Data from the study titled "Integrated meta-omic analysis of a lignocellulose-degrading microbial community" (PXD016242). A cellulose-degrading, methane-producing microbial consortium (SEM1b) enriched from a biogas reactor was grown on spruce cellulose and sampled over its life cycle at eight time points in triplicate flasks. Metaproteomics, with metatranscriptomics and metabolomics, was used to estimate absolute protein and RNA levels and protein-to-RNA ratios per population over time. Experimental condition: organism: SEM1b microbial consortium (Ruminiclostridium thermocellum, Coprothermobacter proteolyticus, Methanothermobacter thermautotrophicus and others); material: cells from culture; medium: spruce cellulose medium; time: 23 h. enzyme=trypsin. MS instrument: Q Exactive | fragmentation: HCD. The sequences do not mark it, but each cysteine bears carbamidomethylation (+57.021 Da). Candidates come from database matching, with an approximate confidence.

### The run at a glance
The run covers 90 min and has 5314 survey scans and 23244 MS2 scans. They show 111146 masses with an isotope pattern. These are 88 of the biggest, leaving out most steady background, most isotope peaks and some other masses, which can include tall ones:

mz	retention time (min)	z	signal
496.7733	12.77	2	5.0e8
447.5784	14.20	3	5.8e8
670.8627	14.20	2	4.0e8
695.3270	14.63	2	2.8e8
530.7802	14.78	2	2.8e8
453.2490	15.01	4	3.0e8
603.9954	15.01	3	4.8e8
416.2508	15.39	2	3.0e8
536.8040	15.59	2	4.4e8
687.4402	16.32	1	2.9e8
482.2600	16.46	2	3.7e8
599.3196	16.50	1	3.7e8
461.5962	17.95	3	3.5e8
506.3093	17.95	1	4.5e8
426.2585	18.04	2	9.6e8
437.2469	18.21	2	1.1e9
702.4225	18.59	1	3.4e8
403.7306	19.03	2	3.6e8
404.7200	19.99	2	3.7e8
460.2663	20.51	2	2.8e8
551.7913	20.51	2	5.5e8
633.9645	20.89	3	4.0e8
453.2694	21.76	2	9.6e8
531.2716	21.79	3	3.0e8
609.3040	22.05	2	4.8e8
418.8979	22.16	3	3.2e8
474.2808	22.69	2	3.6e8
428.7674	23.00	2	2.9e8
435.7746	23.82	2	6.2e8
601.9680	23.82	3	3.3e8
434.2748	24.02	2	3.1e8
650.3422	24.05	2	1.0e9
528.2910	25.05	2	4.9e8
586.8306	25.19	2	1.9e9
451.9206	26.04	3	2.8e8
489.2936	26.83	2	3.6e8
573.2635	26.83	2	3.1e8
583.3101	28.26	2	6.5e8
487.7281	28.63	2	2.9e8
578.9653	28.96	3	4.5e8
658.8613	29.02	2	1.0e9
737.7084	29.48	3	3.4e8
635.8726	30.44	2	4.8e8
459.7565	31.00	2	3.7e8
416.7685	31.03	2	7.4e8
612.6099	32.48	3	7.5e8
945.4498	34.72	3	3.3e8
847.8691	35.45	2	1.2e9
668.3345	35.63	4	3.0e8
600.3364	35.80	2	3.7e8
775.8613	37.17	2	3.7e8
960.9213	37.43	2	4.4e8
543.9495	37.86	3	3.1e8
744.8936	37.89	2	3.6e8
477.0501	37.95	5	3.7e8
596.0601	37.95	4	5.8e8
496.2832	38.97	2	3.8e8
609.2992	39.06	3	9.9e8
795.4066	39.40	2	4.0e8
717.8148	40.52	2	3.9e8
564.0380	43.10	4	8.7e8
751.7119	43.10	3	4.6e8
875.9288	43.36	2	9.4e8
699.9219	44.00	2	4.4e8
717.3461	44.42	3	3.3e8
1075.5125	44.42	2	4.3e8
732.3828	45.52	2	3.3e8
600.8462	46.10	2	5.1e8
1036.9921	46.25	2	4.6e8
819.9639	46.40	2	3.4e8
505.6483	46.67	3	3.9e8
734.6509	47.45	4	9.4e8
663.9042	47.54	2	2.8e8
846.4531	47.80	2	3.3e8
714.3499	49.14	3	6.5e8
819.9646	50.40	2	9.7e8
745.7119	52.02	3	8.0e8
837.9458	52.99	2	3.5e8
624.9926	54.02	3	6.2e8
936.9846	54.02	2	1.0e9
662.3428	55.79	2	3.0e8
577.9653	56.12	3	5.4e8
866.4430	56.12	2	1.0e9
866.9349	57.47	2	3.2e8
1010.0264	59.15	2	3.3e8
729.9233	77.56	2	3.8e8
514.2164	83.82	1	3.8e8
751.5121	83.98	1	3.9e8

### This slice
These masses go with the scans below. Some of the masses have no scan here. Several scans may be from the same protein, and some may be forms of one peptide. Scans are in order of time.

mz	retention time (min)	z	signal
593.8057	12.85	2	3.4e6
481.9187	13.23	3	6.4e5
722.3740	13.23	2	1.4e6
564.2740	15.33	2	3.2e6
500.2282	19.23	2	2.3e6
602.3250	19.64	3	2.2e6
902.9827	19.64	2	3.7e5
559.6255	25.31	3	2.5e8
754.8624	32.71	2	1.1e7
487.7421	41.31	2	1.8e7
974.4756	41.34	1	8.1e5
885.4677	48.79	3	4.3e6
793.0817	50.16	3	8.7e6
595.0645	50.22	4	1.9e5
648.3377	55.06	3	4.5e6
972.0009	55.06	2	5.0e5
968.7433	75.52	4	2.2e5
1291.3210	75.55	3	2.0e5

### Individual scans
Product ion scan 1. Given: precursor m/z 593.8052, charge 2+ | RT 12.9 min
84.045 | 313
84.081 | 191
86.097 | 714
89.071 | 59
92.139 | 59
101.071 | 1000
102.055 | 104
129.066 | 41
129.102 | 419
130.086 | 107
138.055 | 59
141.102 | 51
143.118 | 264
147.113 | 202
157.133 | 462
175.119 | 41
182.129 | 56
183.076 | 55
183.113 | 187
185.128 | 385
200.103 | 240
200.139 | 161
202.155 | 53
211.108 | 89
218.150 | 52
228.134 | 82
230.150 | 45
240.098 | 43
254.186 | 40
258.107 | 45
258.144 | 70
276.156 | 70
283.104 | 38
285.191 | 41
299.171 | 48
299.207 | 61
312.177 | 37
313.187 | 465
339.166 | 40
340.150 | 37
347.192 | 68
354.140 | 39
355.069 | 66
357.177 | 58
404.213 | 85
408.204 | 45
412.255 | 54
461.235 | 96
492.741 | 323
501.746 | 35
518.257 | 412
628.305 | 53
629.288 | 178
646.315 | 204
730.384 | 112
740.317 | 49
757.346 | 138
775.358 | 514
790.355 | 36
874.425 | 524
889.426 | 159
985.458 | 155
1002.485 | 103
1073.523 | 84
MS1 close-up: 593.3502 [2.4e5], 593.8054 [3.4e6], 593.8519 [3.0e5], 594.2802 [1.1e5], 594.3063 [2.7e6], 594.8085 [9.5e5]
Marked peaks: 147.11 = y1 +K, 276.16 = y2 +E, 347.19 = y3 +A, 404.21 = y4 +G, 461.24 = y5 +G, 518.26 = y6 +G, 646.32 = y7 +Q, 775.36 = y8 +E, 874.43 = y9 +V, 1002.49 = y10 +Q, 501.75 = y10(2+), 1073.52 = y11 +A, 185.13 = b2 +LA, 313.19 = b3 +Q, 412.26 = b4 +V, 129.10 = y1-H2O, 130.09 = y1-NH3, 258.14 = y2-H2O, 628.31 = y7-H2O, 629.29 = y7-NH3, 757.35 = y8-H2O, 985.46 = y10-NH3, 492.74 = y10-H2O(2+), 157.13 = a2, 285.19 = a3, 129.07 = internal GA, 200.10 = internal AQ, 200.14 = internal QV-CO, 228.13 = internal QV, 240.10 = internal EQ-H2O, 258.11 = internal EQ, 299.17 = internal AQV, 339.17 = internal QVE-H2O, 357.18 = internal QVE, 84.05 = E-H2O immonium, 84.08 = K-NH3 immonium, 86.10 = L/I immonium, 101.07 = Q immonium, 102.06 = E immonium
Call: LAQVEQGGGAEK, 0.99

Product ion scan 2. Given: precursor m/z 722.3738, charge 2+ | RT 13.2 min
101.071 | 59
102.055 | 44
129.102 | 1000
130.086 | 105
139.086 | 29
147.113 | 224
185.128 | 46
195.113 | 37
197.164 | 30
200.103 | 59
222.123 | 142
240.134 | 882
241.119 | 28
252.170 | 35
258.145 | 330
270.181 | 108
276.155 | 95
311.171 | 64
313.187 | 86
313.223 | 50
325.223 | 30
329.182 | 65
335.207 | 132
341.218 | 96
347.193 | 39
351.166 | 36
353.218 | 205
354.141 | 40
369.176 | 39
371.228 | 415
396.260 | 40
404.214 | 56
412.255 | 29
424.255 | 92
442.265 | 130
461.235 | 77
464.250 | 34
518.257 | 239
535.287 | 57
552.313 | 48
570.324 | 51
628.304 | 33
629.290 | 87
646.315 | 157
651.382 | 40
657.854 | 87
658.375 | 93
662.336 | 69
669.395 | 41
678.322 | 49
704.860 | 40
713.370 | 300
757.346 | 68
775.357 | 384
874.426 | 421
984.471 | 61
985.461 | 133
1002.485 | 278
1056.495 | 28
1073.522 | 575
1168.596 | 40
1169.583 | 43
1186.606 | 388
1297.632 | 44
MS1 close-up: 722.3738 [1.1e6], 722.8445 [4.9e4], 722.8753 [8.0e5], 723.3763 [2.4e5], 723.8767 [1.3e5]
Relative to scan 1, this peptide measures about 257.14 Da heavier. Recurring here: scan 1's y4, y5, y6, y7, y8, y9, y10 and y11. Shifted by that mass: scan 1's b2 to 442.27 (b4 here), b3 to 570.32 (b5 here), b4 to 669.40 (b6 here).
Marked peaks: 147.11 = y1 +K, 276.16 = y2 +E, 347.19 = y3 +A, 404.21 = y4 +G, 461.24 = y5 +G, 518.26 = y6 +G, 646.32 = y7 +Q, 775.36 = y8 +E, 874.43 = y9 +V, 1002.49 = y10 +Q, 1073.52 = y11 +A, 1186.61 = y12 +L, 657.85 = y13(2+) +K, 258.15 = b2 +EK, 371.23 = b3 +L, 442.27 = b4 +A, 570.32 = b5 +Q, 669.40 = b6 +V, 1168.60 = b12, 1297.63 = b13 +E, 129.10 = y1-H2O, 130.09 = y1-NH3, 329.18 = y3-H2O, 628.30 = y7-H2O, 629.29 = y7-NH3, 757.35 = y8-H2O, 984.47 = y10-H2O, 985.46 = y10-NH3, 1056.50 = y11-NH3, 1169.58 = y12-NH3, 240.13 = b2-H2O, 241.12 = b2-NH3, 353.22 = b3-H2O, 424.26 = b4-H2O, 552.31 = b5-H2O, 651.38 = b6-H2O, 102.06 = a1, 713.37 = p-H2O(2+), 185.13 = internal LA, 200.10 = internal AQ, 313.19 = internal LAQ, 313.22 = internal KLA, 412.26 = internal LAQV, 101.07 = Q immonium
Call: EKLAQVEQGGGAEK, 0.99

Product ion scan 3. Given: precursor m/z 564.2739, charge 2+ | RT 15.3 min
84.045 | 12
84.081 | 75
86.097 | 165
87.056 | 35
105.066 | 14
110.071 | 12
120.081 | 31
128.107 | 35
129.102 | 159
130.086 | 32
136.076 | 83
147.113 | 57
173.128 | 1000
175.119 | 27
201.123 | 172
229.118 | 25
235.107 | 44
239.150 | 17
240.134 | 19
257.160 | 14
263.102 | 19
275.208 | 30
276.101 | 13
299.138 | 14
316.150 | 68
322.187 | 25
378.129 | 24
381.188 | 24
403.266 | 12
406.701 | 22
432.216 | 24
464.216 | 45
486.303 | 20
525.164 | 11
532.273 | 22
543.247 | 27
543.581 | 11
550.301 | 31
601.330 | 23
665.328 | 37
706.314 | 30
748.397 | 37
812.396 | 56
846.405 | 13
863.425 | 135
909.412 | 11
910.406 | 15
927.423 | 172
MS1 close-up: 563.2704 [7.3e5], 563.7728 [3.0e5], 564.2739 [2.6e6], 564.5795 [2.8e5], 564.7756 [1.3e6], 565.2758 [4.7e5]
Marked peaks: 147.11 = y1 +K, 275.21 = y2 +K, 403.27 = y3 +Q, 550.30 = y4 +M(+15.99), 665.33 = y5 +D, 812.40 = y6 +F, 406.70 = y6(2+), 927.42 = y7 +D, 464.22 = y7(2+), 201.12 = b2 +SI, 316.15 = b3 +D, 129.10 = y1-H2O, 130.09 = y1-NH3, 486.30 = y4-CH4SO, 601.33 = y5-CH4SO, 748.40 = y6-CH4SO, 863.43 = y7-CH4SO, 909.41 = y7-H2O, 432.22 = y7-CH4SO(2+), 173.13 = a2, 532.27 = p-CH4SO(2+), 229.12 = internal ID, 235.11 = internal DF-CO, 257.16 = internal QK, 263.10 = internal DF, 276.10 = internal M(+15.99)Q, 378.13 = internal DFD, 525.16 = internal DFDM(+15.99), 84.05 = Q-NH3 immonium, 84.08 = K-NH3 immonium, 86.10 = L/I immonium, 120.08 = F immonium
Call: SIDFDM(+15.99)QKK, 0.99

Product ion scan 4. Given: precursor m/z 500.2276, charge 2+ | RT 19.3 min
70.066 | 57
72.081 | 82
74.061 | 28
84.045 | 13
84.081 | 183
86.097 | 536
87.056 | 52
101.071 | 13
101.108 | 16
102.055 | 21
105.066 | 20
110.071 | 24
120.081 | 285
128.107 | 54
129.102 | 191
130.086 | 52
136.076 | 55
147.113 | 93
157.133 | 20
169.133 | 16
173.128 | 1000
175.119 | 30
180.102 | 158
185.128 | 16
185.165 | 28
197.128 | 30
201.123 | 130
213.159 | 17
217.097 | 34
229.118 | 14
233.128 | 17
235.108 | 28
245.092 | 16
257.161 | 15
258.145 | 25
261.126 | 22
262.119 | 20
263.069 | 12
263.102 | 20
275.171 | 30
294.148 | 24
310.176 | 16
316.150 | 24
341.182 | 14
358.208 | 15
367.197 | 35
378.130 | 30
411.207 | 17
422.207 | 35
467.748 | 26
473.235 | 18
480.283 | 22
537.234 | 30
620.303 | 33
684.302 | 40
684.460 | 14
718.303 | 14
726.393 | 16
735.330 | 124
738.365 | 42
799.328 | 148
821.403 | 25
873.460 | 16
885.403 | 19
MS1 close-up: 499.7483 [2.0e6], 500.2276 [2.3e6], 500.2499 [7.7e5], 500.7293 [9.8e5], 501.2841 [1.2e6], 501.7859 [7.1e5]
Relative to scan 3, this peptide measures about 128.09 Da lighter. Recurring here: that scan's b2, b3 and y1. Moved by the same mass: scan 3's y3 to 275.17 (y2 here), y4 to 422.21 (y3 here), y5 to 537.23 (y4 here), y6 to 684.30 (y5 here), y7 to 799.33 (y6 here).
Marked peaks: 147.11 = y1 +K, 275.17 = y2 +Q, 422.21 = y3 +M(+15.99), 537.23 = y4 +D, 684.30 = y5 +F, 799.33 = y6 +D, 201.12 = b2 +SI, 316.15 = b3 +D, 129.10 = y1-H2O, 130.09 = y1-NH3, 257.16 = y2-H2O, 258.15 = y2-NH3, 358.21 = y3-CH4SO, 473.24 = y4-CH4SO, 620.30 = y5-CH4SO, 735.33 = y6-CH4SO, 173.13 = a2, 229.12 = internal ID, 235.11 = internal DF-CO, 263.07 = internal DM(+15.99), 263.10 = internal DF, 378.13 = internal DFD, 84.05 = Q-NH3 immonium, 84.08 = K-NH3 immonium, 86.10 = L/I immonium, 101.07 = Q immonium, 101.11 = K immonium, 120.08 = F immonium
Call: SIDFDM(+15.99)QK, 0.99

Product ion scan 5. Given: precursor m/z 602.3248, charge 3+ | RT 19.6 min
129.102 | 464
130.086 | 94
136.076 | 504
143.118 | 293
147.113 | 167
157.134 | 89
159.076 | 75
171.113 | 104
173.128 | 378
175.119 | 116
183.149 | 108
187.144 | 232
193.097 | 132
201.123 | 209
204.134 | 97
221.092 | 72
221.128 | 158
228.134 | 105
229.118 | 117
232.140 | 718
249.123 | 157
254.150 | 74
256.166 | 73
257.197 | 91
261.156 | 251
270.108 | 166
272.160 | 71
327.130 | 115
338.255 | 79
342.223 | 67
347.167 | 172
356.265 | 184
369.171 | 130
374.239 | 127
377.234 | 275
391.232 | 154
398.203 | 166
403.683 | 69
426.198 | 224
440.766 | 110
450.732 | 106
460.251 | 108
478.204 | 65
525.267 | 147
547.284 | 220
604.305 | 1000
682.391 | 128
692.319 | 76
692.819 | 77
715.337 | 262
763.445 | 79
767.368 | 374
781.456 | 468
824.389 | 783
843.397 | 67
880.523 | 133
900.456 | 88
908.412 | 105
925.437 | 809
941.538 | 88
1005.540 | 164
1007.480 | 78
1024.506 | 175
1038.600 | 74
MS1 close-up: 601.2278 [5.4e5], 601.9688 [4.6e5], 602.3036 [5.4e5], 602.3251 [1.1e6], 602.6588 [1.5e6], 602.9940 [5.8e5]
Marked peaks: 175.12 = y1 +R, 232.14 = y2 +G, 347.17 = y3 +D, 460.25 = y4 +I, 547.28 = y5 +S, 604.31 = y6 +G, 767.37 = y7 +Y, 824.39 = y8 +G, 925.44 = y9 +T, 1024.51 = y10 +V, 257.20 = b2 +KK, 129.10 = b2(2+), 356.27 = b3 +V, 682.39 = b7, 781.46 = b8 +V, 391.23 = b8(2+), 880.52 = b9 +V, 440.77 = b9(2+), 1038.60 = b11 +TG, 908.41 = y9-NH3, 1007.48 = y10-NH3, 338.26 = b3-H2O, 763.45 = b8-H2O, 159.08 = internal TG, 173.13 = internal VT-CO, 193.10 = internal GY-CO, 201.12 = internal VT, 221.09 = internal GY, 229.12 = internal ID, 254.15 = internal VPG, 256.17 = internal GVV, 270.11 = internal PGD, 327.13 = internal PGDG, 426.20 = internal PGDGV, 525.27 = internal PGDGVV, 136.08 = Y immonium
Call: KKVPGDGVVTGYGSIDGR, 0.99

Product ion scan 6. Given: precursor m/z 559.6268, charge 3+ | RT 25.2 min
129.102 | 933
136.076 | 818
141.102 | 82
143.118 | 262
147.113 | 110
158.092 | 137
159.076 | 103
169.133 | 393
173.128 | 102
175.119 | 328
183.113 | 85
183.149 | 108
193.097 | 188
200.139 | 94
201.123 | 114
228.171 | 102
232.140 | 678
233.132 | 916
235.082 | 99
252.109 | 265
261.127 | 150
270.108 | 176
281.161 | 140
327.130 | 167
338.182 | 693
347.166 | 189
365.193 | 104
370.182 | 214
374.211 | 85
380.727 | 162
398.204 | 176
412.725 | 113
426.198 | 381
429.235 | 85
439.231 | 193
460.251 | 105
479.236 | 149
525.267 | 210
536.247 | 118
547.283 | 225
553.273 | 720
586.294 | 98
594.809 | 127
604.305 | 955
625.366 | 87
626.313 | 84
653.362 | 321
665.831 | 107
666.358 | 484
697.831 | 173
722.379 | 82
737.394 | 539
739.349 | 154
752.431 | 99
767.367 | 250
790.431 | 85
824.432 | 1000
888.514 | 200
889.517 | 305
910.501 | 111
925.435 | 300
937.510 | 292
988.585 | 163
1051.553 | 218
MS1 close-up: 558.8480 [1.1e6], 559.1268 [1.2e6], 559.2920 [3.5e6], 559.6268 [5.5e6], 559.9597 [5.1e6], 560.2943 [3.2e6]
Against scan 5, this peptide measures about 128.09 Da lighter. Recurring here: scan 5's y1, y2, y3, y4, y5, y6, y7 and y9. Moved by the same mass: scan 5's b3 to 228.17 (b2 here), b8 to 653.36 (b7 here), b9 to 752.43 (b8 here), b11 to 910.50 (b10 here).
Marked peaks: 175.12 = y1 +R, 232.14 = y2 +G, 347.17 = y3 +D, 460.25 = y4 +I, 547.28 = y5 +S, 604.31 = y6 +G, 767.37 = y7 +Y, 925.44 = y9 +TG, 228.17 = b2 +KV, 653.36 = b7, 752.43 = b8 +V, 910.50 = b10 +TG, 158.09 = y1-NH3, 586.29 = y6-H2O, 183.11 = b4-NH3(2+), 625.37 = a7, 270.11 = internal PGD, 327.13 = internal PGDG, 426.20 = internal PGDGV, 525.27 = internal PGDGVV, 136.08 = Y immonium
Call: KVPGDGVVTGYGSIDGR, 0.99
Likely co-fragmented peptide: M(+15.99)IINHNISALNTYR/3 at m/z 559.29, with 261.13 = b2, 338.18 = y2, 374.21 = b3, 439.23 = y3, 553.27 = y4, 666.36 = y5, 737.39 = y6, 937.51 = y8, 1051.55 = y9

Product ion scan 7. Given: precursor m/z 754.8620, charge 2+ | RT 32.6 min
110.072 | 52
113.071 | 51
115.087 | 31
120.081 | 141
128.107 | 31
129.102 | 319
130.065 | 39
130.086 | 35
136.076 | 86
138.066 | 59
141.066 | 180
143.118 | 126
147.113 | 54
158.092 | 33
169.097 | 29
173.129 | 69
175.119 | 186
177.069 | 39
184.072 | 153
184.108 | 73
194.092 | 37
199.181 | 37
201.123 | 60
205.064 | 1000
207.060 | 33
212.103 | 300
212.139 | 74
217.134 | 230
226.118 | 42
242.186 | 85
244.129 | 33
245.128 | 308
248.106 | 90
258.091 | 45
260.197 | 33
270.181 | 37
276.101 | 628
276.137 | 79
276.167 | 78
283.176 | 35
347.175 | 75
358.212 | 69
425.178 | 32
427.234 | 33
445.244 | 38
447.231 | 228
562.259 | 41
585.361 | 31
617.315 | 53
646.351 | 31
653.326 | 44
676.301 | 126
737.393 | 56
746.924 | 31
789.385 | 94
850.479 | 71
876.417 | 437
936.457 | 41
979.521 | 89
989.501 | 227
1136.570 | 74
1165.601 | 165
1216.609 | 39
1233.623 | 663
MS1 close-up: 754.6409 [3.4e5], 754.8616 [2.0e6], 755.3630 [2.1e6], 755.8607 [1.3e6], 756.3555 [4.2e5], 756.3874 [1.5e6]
Marked peaks: 175.12 = y1 +R, 447.23 = y5, 562.26 = y6 +D, 676.30 = y7 +N, 789.39 = y8 +I, 876.42 = y9 +S, 989.50 = y10 +I, 1136.57 = y11 +F, 1233.62 = y12 +P, 617.32 = y12(2+), 205.06 = b2 +M(+15.99)G, 276.10 = b3 +A, 158.09 = y1-NH3, 141.07 = b2-CH4SO, 212.10 = b3-CH4SO, 258.09 = b3-H2O, 177.07 = a2, 248.11 = a3, 169.10 = internal AP, 173.13 = internal IS-CO, 201.12 = internal IS, 217.13 = internal PF-CO, 226.12 = internal GAP, 245.13 = internal PF, 358.21 = internal PFI, 445.24 = internal PFIS, 120.08 = F immonium
Call: M(+15.99)GAPFISINDSGGAR, 0.99

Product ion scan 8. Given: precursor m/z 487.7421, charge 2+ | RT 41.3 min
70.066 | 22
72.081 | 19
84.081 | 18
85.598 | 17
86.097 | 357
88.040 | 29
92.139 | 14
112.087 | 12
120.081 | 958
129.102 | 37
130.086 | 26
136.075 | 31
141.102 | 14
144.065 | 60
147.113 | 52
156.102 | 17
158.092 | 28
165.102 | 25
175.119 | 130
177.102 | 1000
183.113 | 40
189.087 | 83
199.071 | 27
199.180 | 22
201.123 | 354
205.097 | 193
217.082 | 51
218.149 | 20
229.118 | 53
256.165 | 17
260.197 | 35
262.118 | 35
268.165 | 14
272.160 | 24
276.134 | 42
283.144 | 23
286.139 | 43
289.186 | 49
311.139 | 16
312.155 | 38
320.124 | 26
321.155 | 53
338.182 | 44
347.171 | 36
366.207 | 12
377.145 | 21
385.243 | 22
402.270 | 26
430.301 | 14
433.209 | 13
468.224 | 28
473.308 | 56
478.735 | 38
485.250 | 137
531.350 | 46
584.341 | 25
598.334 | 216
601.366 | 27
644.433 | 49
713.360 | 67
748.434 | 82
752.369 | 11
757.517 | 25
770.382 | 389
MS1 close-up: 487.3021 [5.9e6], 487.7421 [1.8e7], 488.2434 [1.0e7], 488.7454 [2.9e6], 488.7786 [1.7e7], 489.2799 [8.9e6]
Marked peaks: 175.12 = y1 +R, 338.18 = y2 +Y, 485.25 = y3 +F, 598.33 = y4 +I, 713.36 = y5 +D, 770.38 = y6 +G, 205.10 = b2 +GF, 262.12 = b3 +G, 377.15 = b4 +D, 158.09 = y1-NH3, 321.16 = y2-NH3, 468.22 = y3-NH3, 752.37 = y6-H2O, 177.10 = a2, 478.74 = p-H2O(2+), 201.12 = internal DI-CO, 229.12 = internal DI, 283.14 = internal FY-CO, 286.14 = internal GDI, 311.14 = internal FY, 320.12 = internal FGD, 433.21 = internal FGDI, 86.10 = L/I immonium, 88.04 = D immonium, 112.09 = R-NH3 immonium, 120.08 = F immonium, 136.08 = Y immonium
Call: GFGDIFYR, 0.99

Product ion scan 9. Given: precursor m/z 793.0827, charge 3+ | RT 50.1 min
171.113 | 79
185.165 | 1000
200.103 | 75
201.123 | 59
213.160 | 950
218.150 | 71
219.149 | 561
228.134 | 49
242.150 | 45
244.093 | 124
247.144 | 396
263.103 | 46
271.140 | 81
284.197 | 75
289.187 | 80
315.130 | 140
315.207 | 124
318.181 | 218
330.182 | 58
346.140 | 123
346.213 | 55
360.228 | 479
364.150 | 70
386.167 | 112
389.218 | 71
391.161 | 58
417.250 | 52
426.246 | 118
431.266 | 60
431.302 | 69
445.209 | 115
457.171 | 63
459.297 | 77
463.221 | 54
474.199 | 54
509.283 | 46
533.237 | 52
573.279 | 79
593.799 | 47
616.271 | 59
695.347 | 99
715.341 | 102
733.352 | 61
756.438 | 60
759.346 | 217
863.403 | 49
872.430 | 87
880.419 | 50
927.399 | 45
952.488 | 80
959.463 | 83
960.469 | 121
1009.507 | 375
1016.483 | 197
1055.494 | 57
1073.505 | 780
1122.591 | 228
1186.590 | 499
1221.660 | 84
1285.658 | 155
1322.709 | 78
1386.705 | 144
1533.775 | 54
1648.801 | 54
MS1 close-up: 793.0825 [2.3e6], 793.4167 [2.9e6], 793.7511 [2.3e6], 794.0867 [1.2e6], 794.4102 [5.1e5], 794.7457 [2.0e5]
Marked peaks: 218.15 = y2 +AK, 289.19 = y3 +A, 426.25 = y4 +H, 573.28 = y5 +M(+15.99), 759.35 = y7 +GE, 872.43 = y8 +L, 959.46 = y9 +S, 1016.48 = y10 +G, 1073.51 = y11 +G, 1186.59 = y12 +I, 593.80 = y12(2+), 1285.66 = y13 +V, 1386.71 = y14 +T, 1533.78 = y15 +F, 1648.80 = y16 +D, 1009.51 = y20(2+), 213.16 = b2 +LV, 360.23 = b3 +F, 459.30 = b4 +V, 201.12 = y2-NH3, 509.28 = y5-CH4SO, 695.35 = y7-CH4SO, 952.49 = y10-CH4SO, 1055.49 = y11-H2O, 1122.59 = y12-CH4SO, 1221.66 = y13-CH4SO, 1322.71 = y14-CH4SO, 880.42 = y17-NH3(2+), 185.17 = a2, 431.30 = a4, 171.11 = internal VA, 200.10 = internal AQ, 219.15 = internal VF-CO, 228.13 = internal IGG, 242.15 = internal VAA, 244.09 = internal QD, 247.14 = internal VF, 263.10 = internal DF, 271.14 = internal AAQ, 315.13 = internal AQD, 318.18 = internal FVA, 346.14 = internal DFT-H2O, 346.21 = internal VFV, 364.15 = internal DFT, 386.17 = internal AAQD, 389.22 = internal FVAA, 391.16 = internal QDF, 417.25 = internal VFVA, 463.22 = internal DFTV
Call: LVFVAAQDFTVIGGSLGEM(+15.99)HAAK, 0.99

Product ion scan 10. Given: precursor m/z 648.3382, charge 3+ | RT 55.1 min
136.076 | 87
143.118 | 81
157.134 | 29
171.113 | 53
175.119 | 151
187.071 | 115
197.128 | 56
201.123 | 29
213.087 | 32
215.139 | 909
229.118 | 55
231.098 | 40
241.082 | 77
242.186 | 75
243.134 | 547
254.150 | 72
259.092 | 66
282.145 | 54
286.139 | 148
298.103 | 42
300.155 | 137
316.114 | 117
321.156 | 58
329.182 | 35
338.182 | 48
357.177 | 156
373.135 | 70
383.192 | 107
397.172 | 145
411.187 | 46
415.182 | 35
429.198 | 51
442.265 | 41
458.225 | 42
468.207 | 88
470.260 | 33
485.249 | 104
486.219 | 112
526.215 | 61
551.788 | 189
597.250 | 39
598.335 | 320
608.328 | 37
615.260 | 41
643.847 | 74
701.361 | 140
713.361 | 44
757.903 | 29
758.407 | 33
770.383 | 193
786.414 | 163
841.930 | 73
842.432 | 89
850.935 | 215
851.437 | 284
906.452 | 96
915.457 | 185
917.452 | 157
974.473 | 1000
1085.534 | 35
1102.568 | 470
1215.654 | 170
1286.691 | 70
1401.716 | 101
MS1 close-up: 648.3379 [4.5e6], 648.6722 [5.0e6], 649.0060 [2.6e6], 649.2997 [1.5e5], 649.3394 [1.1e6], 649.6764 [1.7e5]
Against scan 8, the neutral mass is about 968.52 Da heavier. Shared peaks include that scan's y1, y2, y3, y4, y5 and y6.
Marked peaks: 175.12 = y1 +R, 338.18 = y2 +Y, 485.25 = y3 +F, 598.34 = y4 +I, 713.36 = y5 +D, 770.38 = y6 +G, 917.45 = y7 +F, 974.47 = y8 +G, 1102.57 = y9 +K, 551.79 = y9(2+), 1215.65 = y10 +L, 608.33 = y10(2+), 1286.69 = y11 +A, 643.85 = y11(2+), 1401.72 = y12 +D, 701.36 = y12(2+), 757.90 = y13(2+) +I, 786.41 = y14(2+) +G, 850.94 = y15(2+) +E, 915.46 = y16(2+) +E, 243.13 = b2 +IE, 429.20 = b4 +EG, 321.16 = y2-NH3, 1085.53 = y9-NH3, 841.93 = y15-H2O(2+), 906.45 = y16-H2O(2+), 411.19 = b4-H2O, 215.14 = a2, 143.12 = internal GI-CO, 171.11 = internal GI, 187.07 = internal EG, 201.12 = internal ID-CO, 229.12 = internal ID, 231.10 = internal EE-CO, 241.08 = internal EE-H2O, 242.19 = internal LK, 259.09 = internal EE, 282.15 = internal EGI-H2O, 286.14 = internal GID, 298.10 = internal EEG-H2O, 300.16 = internal EGI, 316.11 = internal EEG, 357.18 = internal GIDA, 415.18 = internal EGID, 136.08 = Y immonium, 758.41 = y13(2+) 13C, 842.43 = y15-H2O(2+) 13C, 851.44 = y15(2+) 13C
Call: IEEGIDALKGFGDIFYR, 0.99

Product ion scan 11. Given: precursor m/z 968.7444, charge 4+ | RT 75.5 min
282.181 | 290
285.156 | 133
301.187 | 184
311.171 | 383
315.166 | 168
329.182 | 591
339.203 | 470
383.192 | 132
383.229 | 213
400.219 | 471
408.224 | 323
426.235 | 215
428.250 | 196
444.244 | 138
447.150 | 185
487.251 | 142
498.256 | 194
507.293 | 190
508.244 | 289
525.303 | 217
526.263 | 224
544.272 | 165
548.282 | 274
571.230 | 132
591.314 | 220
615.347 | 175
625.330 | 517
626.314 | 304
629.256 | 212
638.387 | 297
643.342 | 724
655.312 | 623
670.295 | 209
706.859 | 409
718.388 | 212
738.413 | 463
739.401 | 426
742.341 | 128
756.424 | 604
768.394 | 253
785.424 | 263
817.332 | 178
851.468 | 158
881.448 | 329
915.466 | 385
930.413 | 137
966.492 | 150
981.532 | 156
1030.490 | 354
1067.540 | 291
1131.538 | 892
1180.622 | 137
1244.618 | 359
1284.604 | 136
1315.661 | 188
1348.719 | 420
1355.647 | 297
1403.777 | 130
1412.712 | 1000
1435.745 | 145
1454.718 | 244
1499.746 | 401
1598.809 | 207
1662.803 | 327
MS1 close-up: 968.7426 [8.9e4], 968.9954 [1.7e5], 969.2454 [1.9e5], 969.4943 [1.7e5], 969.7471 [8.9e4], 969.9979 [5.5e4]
Marked peaks: 508.24 = y4, 655.31 = y5 +F, 768.39 = y6 +I, 915.47 = y7 +F, 1030.49 = y8 +D, 1131.54 = y9 +T, 1244.62 = y10 +I, 1315.66 = y11 +A, 1412.71 = y12 +P, 706.86 = y12(2+), 1499.75 = y13 +S, 1662.80 = y14 +Y, 881.45 = y15(2+) +V, 329.18 = b3 +NTL, 400.22 = b4 +A, 487.25 = b5 +S, 544.27 = b6 +G, 643.34 = b7 +V, 756.42 = b8 +I, 981.53 = b10 +PQ, 444.24 = y4-CH4SO, 591.31 = y5-CH4SO, 851.47 = y7-CH4SO, 966.49 = y8-CH4SO, 1067.54 = y9-CH4SO, 1180.62 = y10-CH4SO, 1348.72 = y12-CH4SO, 1435.75 = y13-CH4SO, 1598.81 = y14-CH4SO, 311.17 = b3-H2O, 383.19 = b4-NH3, 526.26 = b6-H2O, 625.33 = b7-H2O, 626.31 = b7-NH3, 738.41 = b8-H2O, 739.40 = b8-NH3, 301.19 = a3, 615.35 = a7, 282.18 = internal PAI, 285.16 = internal GGAV, 315.17 = internal ASGV, 339.20 = internal IPQ, 383.23 = internal PAIT, 426.24 = internal PQIS, 428.25 = internal QISV, 498.26 = internal PAITD, 525.30 = internal PQISV, 638.39 = internal PQISVI
Call: NTLASGVIPQISVIM(+15.99)GPCAGGAVYSPAITDFIFM(+15.99)VDK, 0.99

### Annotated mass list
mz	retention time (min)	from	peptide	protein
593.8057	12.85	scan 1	LAQVEQGGGAEK	Carboxyl transferase (A3DDA5)
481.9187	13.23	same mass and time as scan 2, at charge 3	EKLAQVEQGGGAEK	Carboxyl transferase (A3DDA5)
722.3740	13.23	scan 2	EKLAQVEQGGGAEK	Carboxyl transferase (A3DDA5)
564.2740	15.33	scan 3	SIDFDM(+15.99)QKK	Carboxyl transferase (A3DDA5)
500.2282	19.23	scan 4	SIDFDM(+15.99)QK	Carboxyl transferase (A3DDA5)
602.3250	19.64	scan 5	KKVPGDGVVTGYGSIDGR	Carboxyl transferase (A3DDA5)
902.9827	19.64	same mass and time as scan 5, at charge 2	KKVPGDGVVTGYGSIDGR	Carboxyl transferase (A3DDA5)
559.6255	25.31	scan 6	KVPGDGVVTGYGSIDGR	Carboxyl transferase (A3DDA5)
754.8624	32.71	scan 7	M(+15.99)GAPFISINDSGGAR	Carboxyl transferase (A3DDA5)
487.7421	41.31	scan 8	GFGDIFYR	Carboxyl transferase (A3DDA5)
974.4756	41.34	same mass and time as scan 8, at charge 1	GFGDIFYR	Carboxyl transferase (A3DDA5)
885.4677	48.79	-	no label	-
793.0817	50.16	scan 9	LVFVAAQDFTVIGGSLGEM(+15.99)HAAK	Carboxyl transferase (A3DDA5)
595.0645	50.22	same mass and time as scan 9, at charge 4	LVFVAAQDFTVIGGSLGEM(+15.99)HAAK	Carboxyl transferase (A3DDA5)
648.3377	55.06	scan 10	IEEGIDALKGFGDIFYR	Carboxyl transferase (A3DDA5)
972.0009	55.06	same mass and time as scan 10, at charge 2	IEEGIDALKGFGDIFYR	Carboxyl transferase (A3DDA5)
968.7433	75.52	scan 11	NTLASGVIPQISVIM(+15.99)GPCAGGAVYSPAITDFIFM(+15.99)VDK	Carboxyl transferase (A3DDA5)
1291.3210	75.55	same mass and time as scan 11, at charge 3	NTLASGVIPQISVIM(+15.99)GPCAGGAVYSPAITDFIFM(+15.99)VDK	Carboxyl transferase (A3DDA5)

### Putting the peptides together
- Scans 1, 2, 3, 4, 5, 6, 7, 8, 9, 10 and 11: 11 peptides of Carboxyl transferase (Cthe_0699, A3DDA5, Acetivibrio thermocellus). These scans cover residues 12-25, 61-109 and 120-188 of its 516 residues.